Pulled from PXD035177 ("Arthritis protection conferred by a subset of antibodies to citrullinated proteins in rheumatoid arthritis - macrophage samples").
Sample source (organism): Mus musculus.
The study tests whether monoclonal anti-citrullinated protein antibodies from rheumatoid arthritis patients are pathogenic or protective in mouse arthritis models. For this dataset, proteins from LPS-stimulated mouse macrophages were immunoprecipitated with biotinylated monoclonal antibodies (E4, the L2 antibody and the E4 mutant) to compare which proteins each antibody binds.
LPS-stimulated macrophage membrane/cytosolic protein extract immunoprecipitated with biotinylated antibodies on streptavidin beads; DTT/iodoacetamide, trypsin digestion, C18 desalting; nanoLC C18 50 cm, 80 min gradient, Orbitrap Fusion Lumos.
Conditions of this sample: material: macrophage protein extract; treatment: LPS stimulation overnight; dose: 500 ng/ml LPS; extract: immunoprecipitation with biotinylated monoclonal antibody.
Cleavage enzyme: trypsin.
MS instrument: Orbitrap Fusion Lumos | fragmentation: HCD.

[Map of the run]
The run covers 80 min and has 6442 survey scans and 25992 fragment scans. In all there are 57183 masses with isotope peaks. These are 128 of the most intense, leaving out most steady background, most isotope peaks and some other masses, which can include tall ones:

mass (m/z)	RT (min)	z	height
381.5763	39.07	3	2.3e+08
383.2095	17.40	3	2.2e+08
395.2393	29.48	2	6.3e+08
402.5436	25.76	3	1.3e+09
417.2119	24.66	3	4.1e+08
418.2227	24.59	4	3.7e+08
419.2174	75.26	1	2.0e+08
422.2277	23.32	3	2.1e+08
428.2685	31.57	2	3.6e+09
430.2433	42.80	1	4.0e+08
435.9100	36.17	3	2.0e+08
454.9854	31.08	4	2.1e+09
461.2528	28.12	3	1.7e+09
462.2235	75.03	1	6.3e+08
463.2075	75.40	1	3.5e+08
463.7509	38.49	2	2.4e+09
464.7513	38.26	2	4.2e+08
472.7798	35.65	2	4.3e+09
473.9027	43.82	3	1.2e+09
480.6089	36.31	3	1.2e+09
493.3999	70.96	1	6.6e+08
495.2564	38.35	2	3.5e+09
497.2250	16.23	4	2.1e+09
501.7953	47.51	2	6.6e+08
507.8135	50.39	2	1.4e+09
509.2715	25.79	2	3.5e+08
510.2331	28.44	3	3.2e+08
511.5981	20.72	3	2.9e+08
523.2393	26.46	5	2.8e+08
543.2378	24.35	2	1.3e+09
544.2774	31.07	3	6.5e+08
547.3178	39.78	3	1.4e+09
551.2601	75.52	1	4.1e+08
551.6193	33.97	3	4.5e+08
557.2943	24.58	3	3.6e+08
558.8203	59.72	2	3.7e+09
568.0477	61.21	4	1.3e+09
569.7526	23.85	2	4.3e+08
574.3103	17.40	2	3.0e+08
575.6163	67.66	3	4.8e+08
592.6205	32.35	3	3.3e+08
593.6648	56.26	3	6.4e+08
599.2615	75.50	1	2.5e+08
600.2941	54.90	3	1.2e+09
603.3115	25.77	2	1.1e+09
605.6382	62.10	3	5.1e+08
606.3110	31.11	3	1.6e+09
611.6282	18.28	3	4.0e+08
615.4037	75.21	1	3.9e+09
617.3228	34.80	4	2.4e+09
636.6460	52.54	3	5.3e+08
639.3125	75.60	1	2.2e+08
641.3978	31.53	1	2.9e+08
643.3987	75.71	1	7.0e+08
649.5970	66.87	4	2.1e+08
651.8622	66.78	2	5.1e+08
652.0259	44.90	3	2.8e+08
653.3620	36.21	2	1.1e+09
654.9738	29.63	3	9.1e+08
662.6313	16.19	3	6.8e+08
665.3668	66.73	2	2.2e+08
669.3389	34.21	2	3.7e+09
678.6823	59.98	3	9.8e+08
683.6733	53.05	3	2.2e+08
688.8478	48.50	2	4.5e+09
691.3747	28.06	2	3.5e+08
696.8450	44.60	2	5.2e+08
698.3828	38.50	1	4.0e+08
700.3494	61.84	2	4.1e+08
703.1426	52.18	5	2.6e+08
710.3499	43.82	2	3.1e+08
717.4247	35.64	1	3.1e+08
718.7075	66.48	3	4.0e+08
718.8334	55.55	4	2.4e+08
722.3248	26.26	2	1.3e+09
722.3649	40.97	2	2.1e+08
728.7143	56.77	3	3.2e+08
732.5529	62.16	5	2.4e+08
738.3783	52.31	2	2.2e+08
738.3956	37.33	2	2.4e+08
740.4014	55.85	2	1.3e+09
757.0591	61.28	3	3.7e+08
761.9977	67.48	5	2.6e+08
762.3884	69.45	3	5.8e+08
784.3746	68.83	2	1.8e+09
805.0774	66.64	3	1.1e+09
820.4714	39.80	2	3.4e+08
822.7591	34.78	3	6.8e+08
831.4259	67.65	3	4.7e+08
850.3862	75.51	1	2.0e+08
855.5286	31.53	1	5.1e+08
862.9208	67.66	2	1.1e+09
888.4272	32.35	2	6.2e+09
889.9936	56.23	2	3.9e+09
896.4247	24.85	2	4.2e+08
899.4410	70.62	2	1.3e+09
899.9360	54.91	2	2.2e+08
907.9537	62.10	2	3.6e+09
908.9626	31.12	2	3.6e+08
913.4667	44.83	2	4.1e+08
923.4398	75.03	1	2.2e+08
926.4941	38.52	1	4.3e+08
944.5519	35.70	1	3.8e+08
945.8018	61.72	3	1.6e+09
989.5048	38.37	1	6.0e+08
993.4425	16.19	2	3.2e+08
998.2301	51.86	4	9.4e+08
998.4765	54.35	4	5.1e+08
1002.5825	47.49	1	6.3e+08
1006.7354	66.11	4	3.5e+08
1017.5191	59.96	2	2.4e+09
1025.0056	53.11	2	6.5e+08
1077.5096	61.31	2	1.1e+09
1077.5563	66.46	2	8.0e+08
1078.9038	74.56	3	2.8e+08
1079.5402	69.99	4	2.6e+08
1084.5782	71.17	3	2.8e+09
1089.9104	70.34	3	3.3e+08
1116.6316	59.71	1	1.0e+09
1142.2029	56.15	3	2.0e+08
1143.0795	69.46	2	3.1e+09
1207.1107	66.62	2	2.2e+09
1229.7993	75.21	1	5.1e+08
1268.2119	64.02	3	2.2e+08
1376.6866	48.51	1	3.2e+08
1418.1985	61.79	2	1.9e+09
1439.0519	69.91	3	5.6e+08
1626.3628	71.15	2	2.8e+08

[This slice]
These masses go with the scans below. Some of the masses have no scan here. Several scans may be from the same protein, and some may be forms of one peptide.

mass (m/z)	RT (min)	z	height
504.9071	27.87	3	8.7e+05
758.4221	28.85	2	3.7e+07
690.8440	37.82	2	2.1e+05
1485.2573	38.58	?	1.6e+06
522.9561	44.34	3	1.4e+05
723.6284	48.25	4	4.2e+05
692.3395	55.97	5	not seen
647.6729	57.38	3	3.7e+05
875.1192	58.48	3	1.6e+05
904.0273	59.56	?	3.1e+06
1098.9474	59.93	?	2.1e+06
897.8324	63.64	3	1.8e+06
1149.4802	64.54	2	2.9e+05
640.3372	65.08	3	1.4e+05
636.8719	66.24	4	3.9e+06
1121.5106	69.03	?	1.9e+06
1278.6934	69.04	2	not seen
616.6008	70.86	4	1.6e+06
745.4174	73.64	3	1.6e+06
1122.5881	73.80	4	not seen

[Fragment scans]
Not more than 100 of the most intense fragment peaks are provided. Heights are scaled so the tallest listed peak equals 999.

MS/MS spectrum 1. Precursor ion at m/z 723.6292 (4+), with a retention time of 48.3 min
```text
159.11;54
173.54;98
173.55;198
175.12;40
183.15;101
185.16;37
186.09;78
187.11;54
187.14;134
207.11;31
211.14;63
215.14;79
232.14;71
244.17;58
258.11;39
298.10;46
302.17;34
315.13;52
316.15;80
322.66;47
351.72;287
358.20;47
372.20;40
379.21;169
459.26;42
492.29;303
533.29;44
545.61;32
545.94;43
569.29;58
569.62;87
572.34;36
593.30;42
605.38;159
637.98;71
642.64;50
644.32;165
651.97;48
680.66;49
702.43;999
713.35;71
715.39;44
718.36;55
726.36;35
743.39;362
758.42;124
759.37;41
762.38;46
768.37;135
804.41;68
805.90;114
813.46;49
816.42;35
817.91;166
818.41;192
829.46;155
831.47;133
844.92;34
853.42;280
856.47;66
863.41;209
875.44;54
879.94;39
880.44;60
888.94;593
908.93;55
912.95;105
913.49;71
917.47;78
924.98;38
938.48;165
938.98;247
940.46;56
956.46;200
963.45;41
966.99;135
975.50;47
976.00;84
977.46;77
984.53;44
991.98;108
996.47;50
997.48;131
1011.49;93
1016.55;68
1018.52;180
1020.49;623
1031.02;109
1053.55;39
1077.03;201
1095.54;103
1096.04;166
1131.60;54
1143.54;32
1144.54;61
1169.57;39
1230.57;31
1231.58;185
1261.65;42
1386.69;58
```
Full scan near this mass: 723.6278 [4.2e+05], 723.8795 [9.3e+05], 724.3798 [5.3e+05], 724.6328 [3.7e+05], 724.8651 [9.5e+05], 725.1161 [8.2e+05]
Best candidate: LVQYDHHYLHTQVAAVGQEPLLFGR (0.99)
Annotation:
- y6, 702.43
- b15++, 888.94
- y4, 492.29
- y6++, 351.72
- b14++, 853.42
- b16++ isotope, 938.98
- b13++ isotope, 818.41
- y3, 379.21
- b13++, 817.91
- b19++ isotope, 1096.04
- b16++, 938.48
- y5, 605.38
- b12++, 768.37
- b17++, 966.99
- y7, 831.47
- b18++, 1031.02
- b19++, 1095.54
- b14+++ isotope, 569.62
- y2, 232.14
- y9, 1016.55
- b15-NH3++, 880.44
- b14+++, 569.29
- int(GQE), 315.13
- y7-H2O, 813.46
- b13+++ isotope, 545.94
- b12-H2O++, 759.37
- y1, 175.12
- b9, 1169.57
- b15-H2O++, 879.94
- a2, 185.16
- b14-NH3++, 844.92
- b13+++, 545.61

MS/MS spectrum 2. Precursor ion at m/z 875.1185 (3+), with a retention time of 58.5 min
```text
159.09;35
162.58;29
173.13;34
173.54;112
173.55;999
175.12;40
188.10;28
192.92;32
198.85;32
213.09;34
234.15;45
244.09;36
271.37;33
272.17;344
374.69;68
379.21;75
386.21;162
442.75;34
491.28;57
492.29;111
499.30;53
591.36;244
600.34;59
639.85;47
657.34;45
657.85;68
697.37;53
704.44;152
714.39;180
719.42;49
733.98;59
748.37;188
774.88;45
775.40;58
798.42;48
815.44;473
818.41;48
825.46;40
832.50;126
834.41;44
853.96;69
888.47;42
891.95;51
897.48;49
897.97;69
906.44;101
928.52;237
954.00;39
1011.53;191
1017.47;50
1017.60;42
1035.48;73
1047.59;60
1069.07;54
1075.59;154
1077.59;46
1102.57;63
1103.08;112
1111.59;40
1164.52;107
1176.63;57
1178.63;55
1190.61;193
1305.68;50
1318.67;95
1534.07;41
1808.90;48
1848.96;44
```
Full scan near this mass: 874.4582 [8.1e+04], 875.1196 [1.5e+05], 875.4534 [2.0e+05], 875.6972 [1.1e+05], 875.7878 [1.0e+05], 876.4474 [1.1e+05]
Best candidate: GAHLLVIQSQEEQDFITNTLNPR (0.99)
Annotation:
- y7, 815.44
- y2, 272.17
- b6, 591.36
- y8, 928.52
- y10, 1190.61
- y6, 714.39
- y3, 386.21
- y9, 1075.59
- b7, 704.44
- b8, 832.50
- b5, 492.29
- y11, 1318.67
- b4, 379.21
- b10, 1047.59
- y5, 600.34
- b11, 1176.63
- y4, 499.30
- y6-NH3, 697.37
- b12, 1305.68
- b16, 1808.90
- b14++, 774.88
- y1, 175.12
- int(QD), 244.09

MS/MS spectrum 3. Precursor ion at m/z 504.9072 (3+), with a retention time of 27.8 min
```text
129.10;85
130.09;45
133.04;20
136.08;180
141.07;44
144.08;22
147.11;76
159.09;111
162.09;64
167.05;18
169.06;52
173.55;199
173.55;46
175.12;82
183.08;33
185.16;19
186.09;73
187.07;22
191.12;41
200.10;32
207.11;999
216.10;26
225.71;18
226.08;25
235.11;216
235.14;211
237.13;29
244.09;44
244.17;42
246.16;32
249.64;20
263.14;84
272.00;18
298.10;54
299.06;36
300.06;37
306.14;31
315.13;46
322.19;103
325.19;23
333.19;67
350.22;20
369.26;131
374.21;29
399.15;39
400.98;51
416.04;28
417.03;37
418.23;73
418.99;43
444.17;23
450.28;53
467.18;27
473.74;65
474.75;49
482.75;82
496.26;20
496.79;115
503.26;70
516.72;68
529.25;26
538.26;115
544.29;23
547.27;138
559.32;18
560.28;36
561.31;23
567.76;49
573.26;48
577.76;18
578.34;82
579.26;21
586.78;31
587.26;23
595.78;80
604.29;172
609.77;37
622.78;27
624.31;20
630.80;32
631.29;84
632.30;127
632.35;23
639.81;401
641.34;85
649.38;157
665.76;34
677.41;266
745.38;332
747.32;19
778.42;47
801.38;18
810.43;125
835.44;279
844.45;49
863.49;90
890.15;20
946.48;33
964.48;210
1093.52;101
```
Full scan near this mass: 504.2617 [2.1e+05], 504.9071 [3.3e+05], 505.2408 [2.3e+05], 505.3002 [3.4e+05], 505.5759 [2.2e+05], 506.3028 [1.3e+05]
Best candidate: SFANEEGEAQKFR (0.99)
Annotation:
- a2, 207.11
- y11++, 639.81
- y7, 835.44
- b2, 235.11
- y8, 964.48
- y10++, 604.29
- y5, 649.38
- y9++, 547.27
- y9-H2O++, 538.26
- y2, 322.19
- y9, 1093.52
- y11-NH3++, 631.29
- y1, 175.12
- y4, 578.34
- y8++, 482.75
- y10-NH3++, 595.78
- y7++, 418.23
- int(AN), 186.09
- y8-H2O++, 473.74
- y3, 450.28
- int(EG-H2O), 169.06
- y6, 778.42
- int(ANE), 315.13
- int(NE), 244.09
- y8-H2O, 946.48
- int(AQ), 200.10
- y11-H2O++, 630.80
- b3, 306.14
- int(NE-CO), 216.10
- int(NE-H2O), 226.08
- int(ANEE), 444.17
- y5-NH3, 632.35
- y5++, 325.19
- y4-NH3, 561.31
- b11-H2O++, 587.26
- int(EG), 187.07

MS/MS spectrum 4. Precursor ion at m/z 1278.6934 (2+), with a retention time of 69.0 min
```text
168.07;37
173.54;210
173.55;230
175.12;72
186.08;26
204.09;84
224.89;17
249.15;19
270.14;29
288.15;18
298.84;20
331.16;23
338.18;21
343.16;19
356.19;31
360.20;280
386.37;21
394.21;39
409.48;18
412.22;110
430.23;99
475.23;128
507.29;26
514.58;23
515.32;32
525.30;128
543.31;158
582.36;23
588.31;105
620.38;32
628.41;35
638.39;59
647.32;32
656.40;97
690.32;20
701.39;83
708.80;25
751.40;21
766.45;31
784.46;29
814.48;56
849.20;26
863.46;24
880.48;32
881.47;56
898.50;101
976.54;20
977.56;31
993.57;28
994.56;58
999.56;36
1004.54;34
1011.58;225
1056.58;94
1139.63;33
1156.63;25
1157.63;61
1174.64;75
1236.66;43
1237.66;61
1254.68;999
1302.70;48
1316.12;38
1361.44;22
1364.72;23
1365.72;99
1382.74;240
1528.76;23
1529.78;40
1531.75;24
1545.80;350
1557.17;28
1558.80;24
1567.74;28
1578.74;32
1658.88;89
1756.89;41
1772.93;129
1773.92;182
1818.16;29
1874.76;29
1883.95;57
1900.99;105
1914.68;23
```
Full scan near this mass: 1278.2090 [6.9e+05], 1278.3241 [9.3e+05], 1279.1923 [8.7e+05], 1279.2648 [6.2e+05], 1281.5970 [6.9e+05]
Best candidate: STVAALLQNLYQPTGGQLLLDGQR (0.99)
Annotation:
- y12, 1254.68
- y14, 1545.80
- y3, 360.20
- y13, 1382.74
- b10, 1011.58
- y16 isotope, 1773.92
- b6, 543.31
- y16, 1772.93
- b6-H2O, 525.30
- y4, 475.23
- b5-H2O, 412.22
- y5, 588.31
- y17, 1900.99
- b9, 898.50
- b5, 430.23
- y13-NH3, 1365.72
- b7, 656.40
- y10, 1056.58
- y15, 1658.88
- y6, 701.39
- b11, 1174.64
- y1, 175.12
- y11, 1157.63
- y12-NH3, 1237.66
- b7-H2O, 638.39
- b10-NH3, 994.56
- y17-NH3, 1883.95
- b9-NH3, 881.47
- y7, 814.48
- b12, 1302.70
- y12-H2O, 1236.66
- y9, 999.56
- a7, 628.41
- y11-H2O, 1139.63
- b9-H2O, 880.48
- a6, 515.32
- b8-H2O, 766.45
- int(LQN), 356.19
- b8, 784.46
- b3-H2O, 270.14
- b10-H2O, 993.57
- b11-H2O, 1156.63
- y13-H2O, 1364.72
- y14-NH3, 1528.76
- b3, 288.15

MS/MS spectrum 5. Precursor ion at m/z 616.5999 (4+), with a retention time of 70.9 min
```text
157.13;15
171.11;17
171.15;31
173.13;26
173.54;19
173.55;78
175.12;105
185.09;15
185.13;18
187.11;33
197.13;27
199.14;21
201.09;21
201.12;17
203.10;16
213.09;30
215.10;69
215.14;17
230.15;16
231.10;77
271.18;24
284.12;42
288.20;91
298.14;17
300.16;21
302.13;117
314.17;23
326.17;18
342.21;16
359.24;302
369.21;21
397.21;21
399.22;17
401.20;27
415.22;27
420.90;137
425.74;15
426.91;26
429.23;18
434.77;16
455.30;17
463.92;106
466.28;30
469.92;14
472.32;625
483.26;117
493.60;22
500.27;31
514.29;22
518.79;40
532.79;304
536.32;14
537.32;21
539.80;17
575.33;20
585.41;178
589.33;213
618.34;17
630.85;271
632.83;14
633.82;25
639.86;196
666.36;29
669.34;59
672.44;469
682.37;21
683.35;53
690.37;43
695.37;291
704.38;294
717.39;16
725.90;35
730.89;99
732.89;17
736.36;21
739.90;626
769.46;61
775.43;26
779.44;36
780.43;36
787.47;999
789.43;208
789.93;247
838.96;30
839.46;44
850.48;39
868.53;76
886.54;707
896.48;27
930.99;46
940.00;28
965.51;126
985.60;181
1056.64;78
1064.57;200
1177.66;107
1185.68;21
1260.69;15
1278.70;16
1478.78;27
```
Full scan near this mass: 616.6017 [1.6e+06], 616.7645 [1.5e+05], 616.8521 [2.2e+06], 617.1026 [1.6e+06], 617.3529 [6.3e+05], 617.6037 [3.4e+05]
Best candidate: TKVHAELADVLTEAVVDSILAIR (0.99)
Annotation:
- y7, 787.47
- y8, 886.54
- b14++, 739.90
- y4, 472.32
- y6, 672.44
- b10++, 532.79
- y3, 359.24
- b13++, 704.38
- b13-H2O++, 695.37
- b12-H2O++, 630.85
- b15++ isotope, 789.93
- b11++, 589.33
- b15++, 789.43
- b10, 1064.57
- b12++, 639.86
- y9, 985.60
- y5, 585.41
- b9, 965.51
- int(TEA), 302.13
- b9++, 483.26
- b11, 1177.66
- y1, 175.12
- b14-H2O++, 730.89
- y2, 288.20
- y10, 1056.64
- int(TE), 231.10
- y8-H2O, 868.53
- int(DV), 215.10
- y7-H2O, 769.46
- b18-H2O++, 930.99
- int(TEA-H2O), 284.12
- b8, 850.48
- b15-H2O++, 780.43
- b7, 779.44
- int(DV-CO), 187.11
- int(VV-CO), 171.15
- b16++, 838.96
- int(TE-H2O), 213.09
- b4, 466.28
- b6, 666.36
- b18++, 940.00
- int(LT-H2O), 197.13
- int(LTEA), 415.22
- int(TEAV), 401.20
- b14, 1478.78
- b17++, 896.48
- int(SI-CO), 173.13
- b12+++, 426.91
- y2-NH3, 271.18
- int(AEL), 314.17
- b14+++, 493.60
- y11, 1185.68
- b5, 537.32
- int(AE), 201.09
- int(LAD), 300.16
- int(VV), 199.14
- int(DVLT), 429.23
- int(LA), 185.13
- int(AV), 171.11
- int(LT), 215.14
- int(LADV), 399.22
- int(SI), 201.12
- y4-NH3, 455.30
- y8-H2O++, 434.77
- y3-NH3, 342.21
- b2, 230.15
- b12, 1278.70
- int(TE-CO), 203.10
- b8++, 425.74
- b12-H2O, 1260.69
- int(LA-CO), 157.13
- b13+++, 469.92

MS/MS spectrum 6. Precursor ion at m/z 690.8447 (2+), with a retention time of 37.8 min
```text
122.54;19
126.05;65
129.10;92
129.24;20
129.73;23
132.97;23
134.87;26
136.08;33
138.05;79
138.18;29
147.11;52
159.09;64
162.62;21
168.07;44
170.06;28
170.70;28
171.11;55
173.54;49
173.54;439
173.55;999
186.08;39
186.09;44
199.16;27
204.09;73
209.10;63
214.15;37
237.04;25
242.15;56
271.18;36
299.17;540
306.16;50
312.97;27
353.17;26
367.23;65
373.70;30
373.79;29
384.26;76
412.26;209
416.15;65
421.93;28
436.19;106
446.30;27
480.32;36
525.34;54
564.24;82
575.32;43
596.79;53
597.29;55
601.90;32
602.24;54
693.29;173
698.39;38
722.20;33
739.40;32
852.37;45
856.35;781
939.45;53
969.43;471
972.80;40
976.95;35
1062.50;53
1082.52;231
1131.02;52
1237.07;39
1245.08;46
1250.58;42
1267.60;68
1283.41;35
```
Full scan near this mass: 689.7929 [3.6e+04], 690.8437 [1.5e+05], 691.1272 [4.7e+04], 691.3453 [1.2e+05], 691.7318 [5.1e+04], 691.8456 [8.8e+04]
Best candidate: LGQLIYEQC[Carbamidomethyl]EK (0.99)
Annotation:
- y6, 856.35
- b3, 299.17
- y7, 969.43
- y8, 1082.52
- b4, 412.26
- y5, 693.29
- y3, 436.19
- y1-H2O, 129.10
- y4, 564.24
- a4, 384.26
- y10, 1267.60
- int(QL), 242.15
- y9-H2O++ isotope, 597.29
- b2, 171.11
- b5, 525.34
- y9-H2O++, 596.79
- y1, 147.11
- int(GQ), 186.09
- y10-NH3, 1250.58
- int(QL-CO), 214.15
- a3, 271.18
- immonium Y, 136.08

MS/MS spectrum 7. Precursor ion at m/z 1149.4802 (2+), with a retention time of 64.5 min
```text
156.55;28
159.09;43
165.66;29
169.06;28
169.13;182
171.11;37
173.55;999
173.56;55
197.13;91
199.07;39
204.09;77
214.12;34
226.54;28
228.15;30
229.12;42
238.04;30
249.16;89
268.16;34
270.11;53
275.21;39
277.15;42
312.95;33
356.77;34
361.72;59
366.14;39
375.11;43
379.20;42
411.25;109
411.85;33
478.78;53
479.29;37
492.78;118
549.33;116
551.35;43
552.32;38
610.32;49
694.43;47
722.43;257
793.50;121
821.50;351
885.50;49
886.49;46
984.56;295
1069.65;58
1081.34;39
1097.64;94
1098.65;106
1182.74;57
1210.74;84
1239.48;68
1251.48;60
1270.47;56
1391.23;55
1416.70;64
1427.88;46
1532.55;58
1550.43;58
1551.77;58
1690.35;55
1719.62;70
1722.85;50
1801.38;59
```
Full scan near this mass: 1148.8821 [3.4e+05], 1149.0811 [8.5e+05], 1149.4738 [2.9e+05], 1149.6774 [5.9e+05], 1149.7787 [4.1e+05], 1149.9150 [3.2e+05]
Best candidate: no confident match

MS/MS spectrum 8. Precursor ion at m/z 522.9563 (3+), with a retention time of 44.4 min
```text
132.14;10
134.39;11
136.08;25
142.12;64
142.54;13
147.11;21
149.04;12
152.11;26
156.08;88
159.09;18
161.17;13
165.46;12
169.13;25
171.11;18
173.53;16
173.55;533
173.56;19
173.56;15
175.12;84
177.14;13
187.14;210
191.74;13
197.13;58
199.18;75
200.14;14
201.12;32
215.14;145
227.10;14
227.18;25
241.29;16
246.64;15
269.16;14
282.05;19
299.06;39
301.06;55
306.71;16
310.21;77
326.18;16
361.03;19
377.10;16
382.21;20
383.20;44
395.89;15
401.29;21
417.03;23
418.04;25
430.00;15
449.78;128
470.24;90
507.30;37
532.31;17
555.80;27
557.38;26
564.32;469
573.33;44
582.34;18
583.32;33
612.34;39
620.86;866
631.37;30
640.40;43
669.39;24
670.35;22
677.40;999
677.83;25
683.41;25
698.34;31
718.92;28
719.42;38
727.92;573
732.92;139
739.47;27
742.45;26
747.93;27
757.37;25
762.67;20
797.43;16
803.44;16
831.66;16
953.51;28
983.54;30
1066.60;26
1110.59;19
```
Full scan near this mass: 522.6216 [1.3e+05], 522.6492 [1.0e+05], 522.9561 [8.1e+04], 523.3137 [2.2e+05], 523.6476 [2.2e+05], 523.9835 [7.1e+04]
Best candidate: LLKEGVVEDLSGGIH picked at isotope +1 (0.90)
Annotation:
- y5, 470.24
- y1, 156.08
- a2, 199.18
- y4, 383.20
- b6, 640.40
- y6, 583.32
- y7, 698.34
- b9, 983.54
- b7, 739.47
- b2, 227.18
- b3-H2O++, 169.13
- y13++, 670.35
- y3, 326.18
- y2, 269.16

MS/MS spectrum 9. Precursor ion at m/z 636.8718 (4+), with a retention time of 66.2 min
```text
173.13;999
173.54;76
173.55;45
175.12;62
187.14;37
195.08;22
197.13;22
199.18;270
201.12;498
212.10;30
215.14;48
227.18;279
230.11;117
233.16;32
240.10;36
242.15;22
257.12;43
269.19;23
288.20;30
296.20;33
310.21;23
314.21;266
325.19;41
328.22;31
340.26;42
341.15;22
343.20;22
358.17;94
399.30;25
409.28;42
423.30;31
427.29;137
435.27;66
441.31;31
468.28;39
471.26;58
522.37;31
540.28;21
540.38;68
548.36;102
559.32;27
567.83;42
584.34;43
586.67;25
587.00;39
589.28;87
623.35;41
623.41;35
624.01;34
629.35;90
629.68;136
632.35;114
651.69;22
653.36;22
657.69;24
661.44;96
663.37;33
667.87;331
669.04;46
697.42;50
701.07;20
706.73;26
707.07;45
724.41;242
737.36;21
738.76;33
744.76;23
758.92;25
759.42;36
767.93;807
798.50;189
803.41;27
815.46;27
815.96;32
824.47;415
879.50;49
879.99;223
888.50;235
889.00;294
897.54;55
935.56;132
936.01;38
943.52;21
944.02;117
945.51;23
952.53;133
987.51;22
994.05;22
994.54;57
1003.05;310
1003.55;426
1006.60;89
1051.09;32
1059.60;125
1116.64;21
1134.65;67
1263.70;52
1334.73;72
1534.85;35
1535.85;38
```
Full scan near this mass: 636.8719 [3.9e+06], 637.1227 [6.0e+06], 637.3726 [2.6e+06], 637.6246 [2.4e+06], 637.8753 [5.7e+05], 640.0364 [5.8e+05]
Best candidate: TVLLITQQLSLAEQAHHILFLR (0.99)
Annotation:
- a2, 173.13
- y13++, 767.93
- b2, 201.12
- y17++ isotope, 1003.55
- y14++, 824.47
- y11++, 667.87
- y17++, 1003.05
- y15++ isotope, 889.00
- int(LL), 227.18
- int(LL-CO), 199.18
- b3, 314.21
- y12++, 724.41
- y15++, 888.50
- y15-NH3++, 879.99
- y6, 798.50
- b4, 427.29
- y16++, 952.53
- y7, 935.56
- y18++, 1059.60
- int(TQ), 230.11
- y16-NH3++, 944.02
- y10++, 632.35
- y4, 548.36
- y5, 661.44
- int(TQQ), 358.17
- y8, 1006.60
- y11, 1334.73
- b5, 540.38
- y9, 1134.65
- y3, 435.27
- y1, 175.12
- int(ITQQ), 471.26
- y17-NH3++, 994.54
- b8, 897.54
- y10, 1263.70
- int(IT), 215.14
- y17+++, 669.04
- y18+++ isotope, 707.07
- int(QQ), 257.12
- b4-H2O, 409.28
- int(LLI), 340.26
- y9++, 567.83
- int(ITQ-H2O), 325.19
- y10-H2O++, 623.35
- y7++, 468.28
- y13 isotope, 1535.85
- int(IT-CO), 187.14
- y13-NH3++, 759.42
- y13, 1534.85
- b6-H2O, 623.41
- b3-H2O, 296.20
- y18-NH3++, 1051.09
- y14-NH3++, 815.96
- int(LLIT), 441.31
- int(LIT), 328.22
- b5-H2O, 522.37
- int(TQ-H2O), 212.10
- y2, 288.20
- y14-H2O++, 815.46
- y9-NH3++, 559.32
- y18+++, 706.73
- y13-H2O++, 758.92
- a4, 399.30
- int(LIT-H2O), 310.21
- int(QL), 242.15
- y17-H2O++, 994.05
- int(ITQ), 343.20
- int(IT-H2O), 197.13
- y16-H2O++, 943.52

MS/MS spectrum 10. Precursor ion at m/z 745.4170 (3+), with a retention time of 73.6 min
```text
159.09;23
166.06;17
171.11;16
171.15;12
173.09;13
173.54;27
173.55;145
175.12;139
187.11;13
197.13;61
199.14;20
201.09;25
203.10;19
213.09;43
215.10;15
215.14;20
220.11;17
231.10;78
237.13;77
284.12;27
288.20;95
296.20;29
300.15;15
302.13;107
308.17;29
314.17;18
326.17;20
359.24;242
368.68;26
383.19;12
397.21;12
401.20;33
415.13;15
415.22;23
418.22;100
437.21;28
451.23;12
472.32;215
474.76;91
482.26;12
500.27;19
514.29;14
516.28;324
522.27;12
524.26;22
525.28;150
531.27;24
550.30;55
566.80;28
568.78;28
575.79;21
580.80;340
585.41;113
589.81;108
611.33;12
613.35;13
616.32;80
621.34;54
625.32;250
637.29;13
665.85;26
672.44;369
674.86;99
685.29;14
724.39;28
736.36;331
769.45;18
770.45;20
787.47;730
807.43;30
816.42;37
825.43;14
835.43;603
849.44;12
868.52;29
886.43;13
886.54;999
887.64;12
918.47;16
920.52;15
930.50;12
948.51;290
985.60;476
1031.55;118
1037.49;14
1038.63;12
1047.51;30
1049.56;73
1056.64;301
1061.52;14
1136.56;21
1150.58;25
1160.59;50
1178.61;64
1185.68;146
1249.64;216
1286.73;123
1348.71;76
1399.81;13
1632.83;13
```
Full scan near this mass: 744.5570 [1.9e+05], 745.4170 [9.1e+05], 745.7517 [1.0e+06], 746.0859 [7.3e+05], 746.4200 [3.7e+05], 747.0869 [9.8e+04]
Against scan 5, this peptide measures about 229.14 Da lighter. Recurring here: that scan's y4, y5, y6, y7, y8, y9, y10 and y11. Moved by the same mass: scan 5's b4 to 237.13 (b2 here), b5 to 308.17 (b3 here), b6 to 437.21 (b4 here), b7 to 550.30 (b5 here), b8 to 621.34 (b6 here).
Best candidate: VHAELADVLTEAVVDSILAIR (0.99)
Annotation:
- y8, 886.54
- y7, 787.47
- b8, 835.43
- y9, 985.60
- y6, 672.44
- b11-H2O++, 580.80
- b7, 736.36
- b10-H2O++, 516.28
- y10, 1056.64
- b9, 948.51
- b12++, 625.32
- y3, 359.24
- b12, 1249.64
- y4, 472.32
- b10++, 525.28
- y11, 1185.68
- y1, 175.12
- y12, 1286.73
- b10-H2O, 1031.55
- y5, 585.41
- b11++, 589.81
- int(TEA), 302.13
- b8++, 418.22
- b13++, 674.86
- y2, 288.20
- b9++, 474.76
- b12-H2O++, 616.32
- int(TE), 231.10
- b2, 237.13
- b13, 1348.71
- b10, 1049.56
- b11, 1178.61
- int(LT-H2O), 197.13
- b5, 550.30
- b6, 621.34
- b11-H2O, 1160.59
- int(TE-H2O), 213.09
- b16-H2O++, 816.42
- int(TEAV), 401.20
- a8, 807.43
- b3, 308.17
- y8-H2O, 868.52
- b14++, 724.39
- b4, 437.21
- int(TEA-H2O), 284.12
- b13-H2O++, 665.85
- b7++, 368.68
- int(AE), 201.09
- int(LTEA), 415.22
- int(LT), 215.14
- int(VV), 199.14
- int(TE-CO), 203.10
- y7-H2O, 769.45
- int(AEL), 314.17
- int(AV), 171.11
- int(DV), 215.10
- int(LAD), 300.15
- a9, 920.52
- b16++, 825.43
- int(AE-CO), 173.09
- y13, 1399.81
- int(DV-CO), 187.11
- int(VV-CO), 171.15
- b9-H2O, 930.50
- int(HAEL), 451.23
- y10-H2O, 1038.63

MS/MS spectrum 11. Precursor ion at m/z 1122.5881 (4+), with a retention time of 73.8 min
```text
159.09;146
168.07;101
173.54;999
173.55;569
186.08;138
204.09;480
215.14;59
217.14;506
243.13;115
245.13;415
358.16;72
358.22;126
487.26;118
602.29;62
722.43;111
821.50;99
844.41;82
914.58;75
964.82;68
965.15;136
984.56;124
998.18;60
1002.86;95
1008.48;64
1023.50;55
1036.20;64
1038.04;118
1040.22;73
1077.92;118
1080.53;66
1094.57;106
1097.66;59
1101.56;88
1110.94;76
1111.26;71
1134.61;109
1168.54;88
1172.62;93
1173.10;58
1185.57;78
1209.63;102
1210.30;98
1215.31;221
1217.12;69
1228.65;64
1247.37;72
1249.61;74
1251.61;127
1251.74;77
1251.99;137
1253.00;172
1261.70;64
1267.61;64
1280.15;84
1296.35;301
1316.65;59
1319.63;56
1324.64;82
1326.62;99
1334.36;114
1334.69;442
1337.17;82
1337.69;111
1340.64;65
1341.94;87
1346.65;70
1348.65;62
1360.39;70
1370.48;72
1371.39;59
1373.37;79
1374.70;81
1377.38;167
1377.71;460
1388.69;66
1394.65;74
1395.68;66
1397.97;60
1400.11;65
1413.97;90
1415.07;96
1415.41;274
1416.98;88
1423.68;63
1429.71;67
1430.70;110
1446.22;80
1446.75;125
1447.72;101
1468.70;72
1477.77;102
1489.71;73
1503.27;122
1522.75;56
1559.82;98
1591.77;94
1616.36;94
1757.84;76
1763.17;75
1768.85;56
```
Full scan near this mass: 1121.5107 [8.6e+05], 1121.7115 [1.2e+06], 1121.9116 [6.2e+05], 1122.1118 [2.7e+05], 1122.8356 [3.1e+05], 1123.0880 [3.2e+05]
Best candidate: MLLEDELQDAVLLLFANKQDLPNAMAISEMTDKLGLQSLR (0.90)
Annotation:
- a2, 217.14
- y37+++ isotope, 1377.71
- y36+++ isotope, 1334.69
- b2, 245.13
- y38+++ isotope, 1415.41
- y33+++, 1215.31
- y34+++, 1253.00
- y37+++, 1377.38
- b3, 358.22
- y19++, 1038.04
- b4, 487.26
- y36+++, 1334.36
- y20++, 1094.57
- y13, 1477.77
- y38+++, 1415.07
- y32+++, 1172.62
- y23++, 1280.15
- b7, 844.41
- y8, 914.58
- int(LED), 358.16
- y11, 1261.70
- b5, 602.29

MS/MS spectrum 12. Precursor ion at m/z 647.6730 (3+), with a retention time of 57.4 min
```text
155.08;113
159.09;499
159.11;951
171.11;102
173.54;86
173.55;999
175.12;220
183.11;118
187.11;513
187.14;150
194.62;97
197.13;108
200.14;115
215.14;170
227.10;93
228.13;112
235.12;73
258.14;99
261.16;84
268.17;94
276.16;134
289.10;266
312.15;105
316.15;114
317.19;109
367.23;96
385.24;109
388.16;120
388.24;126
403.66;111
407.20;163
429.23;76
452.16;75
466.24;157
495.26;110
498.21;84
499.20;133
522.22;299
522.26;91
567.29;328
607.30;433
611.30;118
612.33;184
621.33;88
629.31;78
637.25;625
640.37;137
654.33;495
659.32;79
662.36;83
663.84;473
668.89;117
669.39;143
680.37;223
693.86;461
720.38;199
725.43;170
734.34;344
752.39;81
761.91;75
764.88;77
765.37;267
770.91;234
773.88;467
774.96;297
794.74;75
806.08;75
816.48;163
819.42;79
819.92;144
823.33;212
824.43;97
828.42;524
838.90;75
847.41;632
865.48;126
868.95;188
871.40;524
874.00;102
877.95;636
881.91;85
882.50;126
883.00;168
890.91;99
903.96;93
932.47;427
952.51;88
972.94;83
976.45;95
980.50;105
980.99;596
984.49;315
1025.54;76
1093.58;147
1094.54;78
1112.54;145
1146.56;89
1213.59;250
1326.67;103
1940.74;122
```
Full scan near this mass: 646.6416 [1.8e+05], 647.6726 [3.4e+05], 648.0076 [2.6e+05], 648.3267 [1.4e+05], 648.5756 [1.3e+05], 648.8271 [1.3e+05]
Best candidate: SVVDTLLTQLHSSQDAAR (0.99)
Annotation:
- a2, 159.11
- y16++, 877.95
- y15++, 828.42
- y8, 871.40
- b2, 187.11
- y12++, 663.84
- y11++, 607.30
- y7, 734.34
- y9, 984.49
- y11, 1213.59
- y14++, 770.91
- y1, 175.12
- y13++, 720.38
- y16-H2O++, 868.95
- int(QLHS), 466.24
- y10, 1112.54
- y15-H2O++ isotope, 819.92
- int(VDT), 316.15
- y3, 317.19
- y12, 1326.67
- b3-H2O, 268.17
- y15-H2O++, 819.42
- int(VDTL), 429.23

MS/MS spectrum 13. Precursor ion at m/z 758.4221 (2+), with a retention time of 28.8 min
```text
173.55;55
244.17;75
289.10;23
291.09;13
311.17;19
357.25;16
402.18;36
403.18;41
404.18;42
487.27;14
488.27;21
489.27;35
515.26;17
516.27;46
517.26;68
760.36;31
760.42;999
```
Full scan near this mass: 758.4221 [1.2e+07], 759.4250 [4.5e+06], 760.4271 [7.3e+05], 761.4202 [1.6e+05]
Best candidate: no confident match

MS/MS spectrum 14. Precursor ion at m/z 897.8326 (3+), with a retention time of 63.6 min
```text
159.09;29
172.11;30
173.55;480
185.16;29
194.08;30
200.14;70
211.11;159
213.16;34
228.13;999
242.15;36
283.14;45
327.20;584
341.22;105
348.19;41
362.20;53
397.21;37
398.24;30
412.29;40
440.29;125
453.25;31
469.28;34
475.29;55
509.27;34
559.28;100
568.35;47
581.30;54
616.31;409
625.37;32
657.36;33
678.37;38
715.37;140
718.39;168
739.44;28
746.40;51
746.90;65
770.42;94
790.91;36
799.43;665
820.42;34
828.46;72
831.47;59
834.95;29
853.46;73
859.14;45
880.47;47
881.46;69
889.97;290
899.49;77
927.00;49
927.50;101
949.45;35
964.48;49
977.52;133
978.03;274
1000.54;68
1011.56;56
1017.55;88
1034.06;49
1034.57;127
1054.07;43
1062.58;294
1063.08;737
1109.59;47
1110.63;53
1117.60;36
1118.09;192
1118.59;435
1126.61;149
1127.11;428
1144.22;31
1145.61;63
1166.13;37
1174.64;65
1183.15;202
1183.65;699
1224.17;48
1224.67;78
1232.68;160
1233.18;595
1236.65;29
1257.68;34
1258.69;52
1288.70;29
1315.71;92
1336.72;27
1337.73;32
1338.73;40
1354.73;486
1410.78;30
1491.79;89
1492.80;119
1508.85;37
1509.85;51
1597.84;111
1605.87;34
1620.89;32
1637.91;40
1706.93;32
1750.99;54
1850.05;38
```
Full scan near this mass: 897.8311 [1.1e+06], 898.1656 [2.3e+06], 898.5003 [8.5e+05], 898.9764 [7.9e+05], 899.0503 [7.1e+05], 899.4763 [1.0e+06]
Best candidate: VQVLQGLTFTLHPGTVTALVGPNGSGK (0.99)
Annotation:
- b2, 228.13
- y22++ isotope, 1063.08
- b3, 327.20
- y15, 1354.73
- y23-NH3++ isotope, 1118.59
- y7, 616.31
- y22++, 1062.58
- y20++ isotope, 978.03
- y24++, 1183.15
- y23-NH3++, 1118.09
- y25++, 1232.68
- b2-NH3, 211.11
- y23++, 1126.61
- y8, 715.37
- y20++, 977.52
- b4, 440.29
- y16 isotope, 1492.80
- int(QVL), 341.22
- y19++ isotope, 927.50
- y6, 559.28
- y16, 1491.79
- y25-NH3++ isotope, 1224.67
- y10, 899.49
- y18++, 853.46
- y9, 828.46
- a2, 200.14
- y11, 1000.54
- y16++ isotope, 746.90
- y24-NH3++, 1174.64
- y14 isotope, 1258.69
- y16++, 746.40
- y19++, 927.00
- y21++, 1034.06
- y25-NH3++, 1224.17
- b5, 568.35
- y4, 348.19
- y15-H2O 2nd isotope, 1338.73
- a4, 412.29
- int(LQ), 242.15
- y23-H2O++, 1117.60
- int(QVLQ), 469.28
- y14, 1257.68
- int(VL), 213.16
- y15-H2O isotope, 1337.73
- b6, 625.37
- int(VLQG), 398.24
- int(VL-CO), 185.16
- y15-H2O, 1336.72

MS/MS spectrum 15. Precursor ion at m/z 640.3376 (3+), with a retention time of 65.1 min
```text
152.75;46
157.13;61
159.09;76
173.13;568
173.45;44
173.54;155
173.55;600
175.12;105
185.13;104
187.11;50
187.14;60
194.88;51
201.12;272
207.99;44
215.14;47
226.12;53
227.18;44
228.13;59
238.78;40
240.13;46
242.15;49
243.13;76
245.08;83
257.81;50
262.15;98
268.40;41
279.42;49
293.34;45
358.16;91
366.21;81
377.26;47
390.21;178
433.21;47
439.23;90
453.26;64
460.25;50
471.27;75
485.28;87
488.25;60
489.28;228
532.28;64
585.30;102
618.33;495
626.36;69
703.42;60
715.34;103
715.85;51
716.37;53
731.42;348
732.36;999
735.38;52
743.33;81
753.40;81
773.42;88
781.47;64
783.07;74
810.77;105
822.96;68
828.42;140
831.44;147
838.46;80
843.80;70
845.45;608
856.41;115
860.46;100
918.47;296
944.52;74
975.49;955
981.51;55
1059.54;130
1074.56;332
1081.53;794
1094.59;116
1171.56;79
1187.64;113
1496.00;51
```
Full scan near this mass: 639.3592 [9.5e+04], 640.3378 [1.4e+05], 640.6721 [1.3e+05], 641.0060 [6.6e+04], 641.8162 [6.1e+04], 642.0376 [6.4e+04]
Best candidate: RGGVTFLEDVLNEVQSR (0.99)
Annotation:
- y6, 732.36
- b9, 975.49
- y7, 845.45
- int(VT-CO), 173.13
- b6, 618.33
- b7, 731.42
- b10, 1074.56
- int(VT), 201.12
- y4, 489.28
- y3, 390.21
- y7-NH3, 828.42
- y9, 1059.54
- b11, 1187.64
- y1, 175.12
- y6-NH3, 715.34
- b8, 860.46
- y2, 262.15
- int(LED), 358.16
- int(ED), 245.08
- b7++, 366.21
- y10-NH3, 1171.56
- int(LE), 243.13
- b5, 471.27
- y8, 944.52
- b5-H2O, 453.26
- a7, 703.42
- b9++, 488.25
- int(LN), 228.13
- int(LE-CO), 215.14

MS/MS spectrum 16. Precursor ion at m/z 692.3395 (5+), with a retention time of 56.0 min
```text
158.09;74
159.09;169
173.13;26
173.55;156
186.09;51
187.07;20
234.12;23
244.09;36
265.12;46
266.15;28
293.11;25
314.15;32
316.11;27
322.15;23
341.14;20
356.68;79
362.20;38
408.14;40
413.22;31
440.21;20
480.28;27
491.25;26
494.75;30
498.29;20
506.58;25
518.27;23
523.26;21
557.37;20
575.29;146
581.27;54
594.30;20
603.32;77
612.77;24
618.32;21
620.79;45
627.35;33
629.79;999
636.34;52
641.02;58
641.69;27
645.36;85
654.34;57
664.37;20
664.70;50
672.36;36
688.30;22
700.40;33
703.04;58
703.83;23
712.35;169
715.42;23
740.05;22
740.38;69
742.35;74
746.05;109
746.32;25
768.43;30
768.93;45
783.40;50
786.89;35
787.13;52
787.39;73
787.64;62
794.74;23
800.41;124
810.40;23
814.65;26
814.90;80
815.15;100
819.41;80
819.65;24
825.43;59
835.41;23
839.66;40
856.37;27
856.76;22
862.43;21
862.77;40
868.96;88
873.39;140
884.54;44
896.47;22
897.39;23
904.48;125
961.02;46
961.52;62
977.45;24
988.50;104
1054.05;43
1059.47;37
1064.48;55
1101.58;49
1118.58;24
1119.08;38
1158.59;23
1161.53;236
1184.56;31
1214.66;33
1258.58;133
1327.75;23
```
Best candidate: NAQGKDQMWYEDALASNHAIILYLHGNAGTR (0.99)
Annotation:
- y7, 712.35
- immonium W, 159.09
- y6, 575.29
- b8, 873.39
- y17++, 904.48
- y22+++, 800.41
- y21+++, 746.05
- y9, 988.50
- y16++, 868.96
- y7++, 356.68
- y17+++, 603.32
- a2, 158.09
- b7, 742.35
- y18++ isotope, 961.52
- y8, 825.43
- y20+++, 703.04
- y18+++, 641.02
- b2, 186.09
- y19+++, 664.70
- y10, 1101.58
- y18++, 961.02
- y14++ isotope, 768.93
- y20++, 1054.05
- y23+++ isotope, 862.77
- int(YED), 408.14
- y21++ isotope, 1119.08
- b9, 1059.47
- y11, 1214.66
- b3, 314.15
- y8++, 413.22
- y14++, 768.43
- y9++, 494.75
- int(EDA), 316.11
- b8-NH3, 856.37
- y21++, 1118.58
- y5, 518.27
- y12, 1327.75
- y23+++, 862.43
- y12++, 664.37

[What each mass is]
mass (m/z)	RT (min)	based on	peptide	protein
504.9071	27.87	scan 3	SFANEEGEAQKFR	Tap1
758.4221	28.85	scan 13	not assigned	-
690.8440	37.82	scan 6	LGQLIYEQC[Carbamidomethyl]EK	Mlkl
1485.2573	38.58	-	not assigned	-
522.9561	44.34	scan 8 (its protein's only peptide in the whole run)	LLKEGVVEDLSGGIH picked at isotope +1	St3gal5 (rests on one peptide)
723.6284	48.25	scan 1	LVQYDHHYLHTQVAAVGQEPLLFGR	Tap1
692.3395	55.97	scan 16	NAQGKDQMWYEDALASNHAIILYLHGNAGTR	Abhd12
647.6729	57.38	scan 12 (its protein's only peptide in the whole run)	SVVDTLLTQLHSSQDAAR	Ints7 (rests on one peptide)
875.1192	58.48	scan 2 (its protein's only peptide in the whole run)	GAHLLVIQSQEEQDFITNTLNPR	Clec4a1 (rests on one peptide)
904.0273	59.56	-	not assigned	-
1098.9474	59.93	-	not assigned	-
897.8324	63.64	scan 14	VQVLQGLTFTLHPGTVTALVGPNGSGK	Tap1
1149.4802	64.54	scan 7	not assigned	-
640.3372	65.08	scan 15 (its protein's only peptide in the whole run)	RGGVTFLEDVLNEVQSR	Rars2 (rests on one peptide)
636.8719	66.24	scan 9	TVLLITQQLSLAEQAHHILFLR	Tap1
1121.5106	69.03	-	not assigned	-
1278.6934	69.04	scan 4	STVAALLQNLYQPTGGQLLLDGQR	a variant or close relative of Tap1
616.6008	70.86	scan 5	TKVHAELADVLTEAVVDSILAIR	Cct6a
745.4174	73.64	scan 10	VHAELADVLTEAVVDSILAIR	Cct6a
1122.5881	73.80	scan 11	MLLEDELQDAVLLLFANKQDLPNAMAISEMTDKLGLQSLR	Arf4

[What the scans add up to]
- Scans 1, 3, 4, 9 and 14: 5 peptides of Antigen peptide transporter 1 (Tap1, P21958) or of its close relatives.
- Scans 5 and 10: 2 peptides of T-complex protein 1 subunit zeta (Cct6a, P80317). These scans cover residues 158-180 of its 531 residues.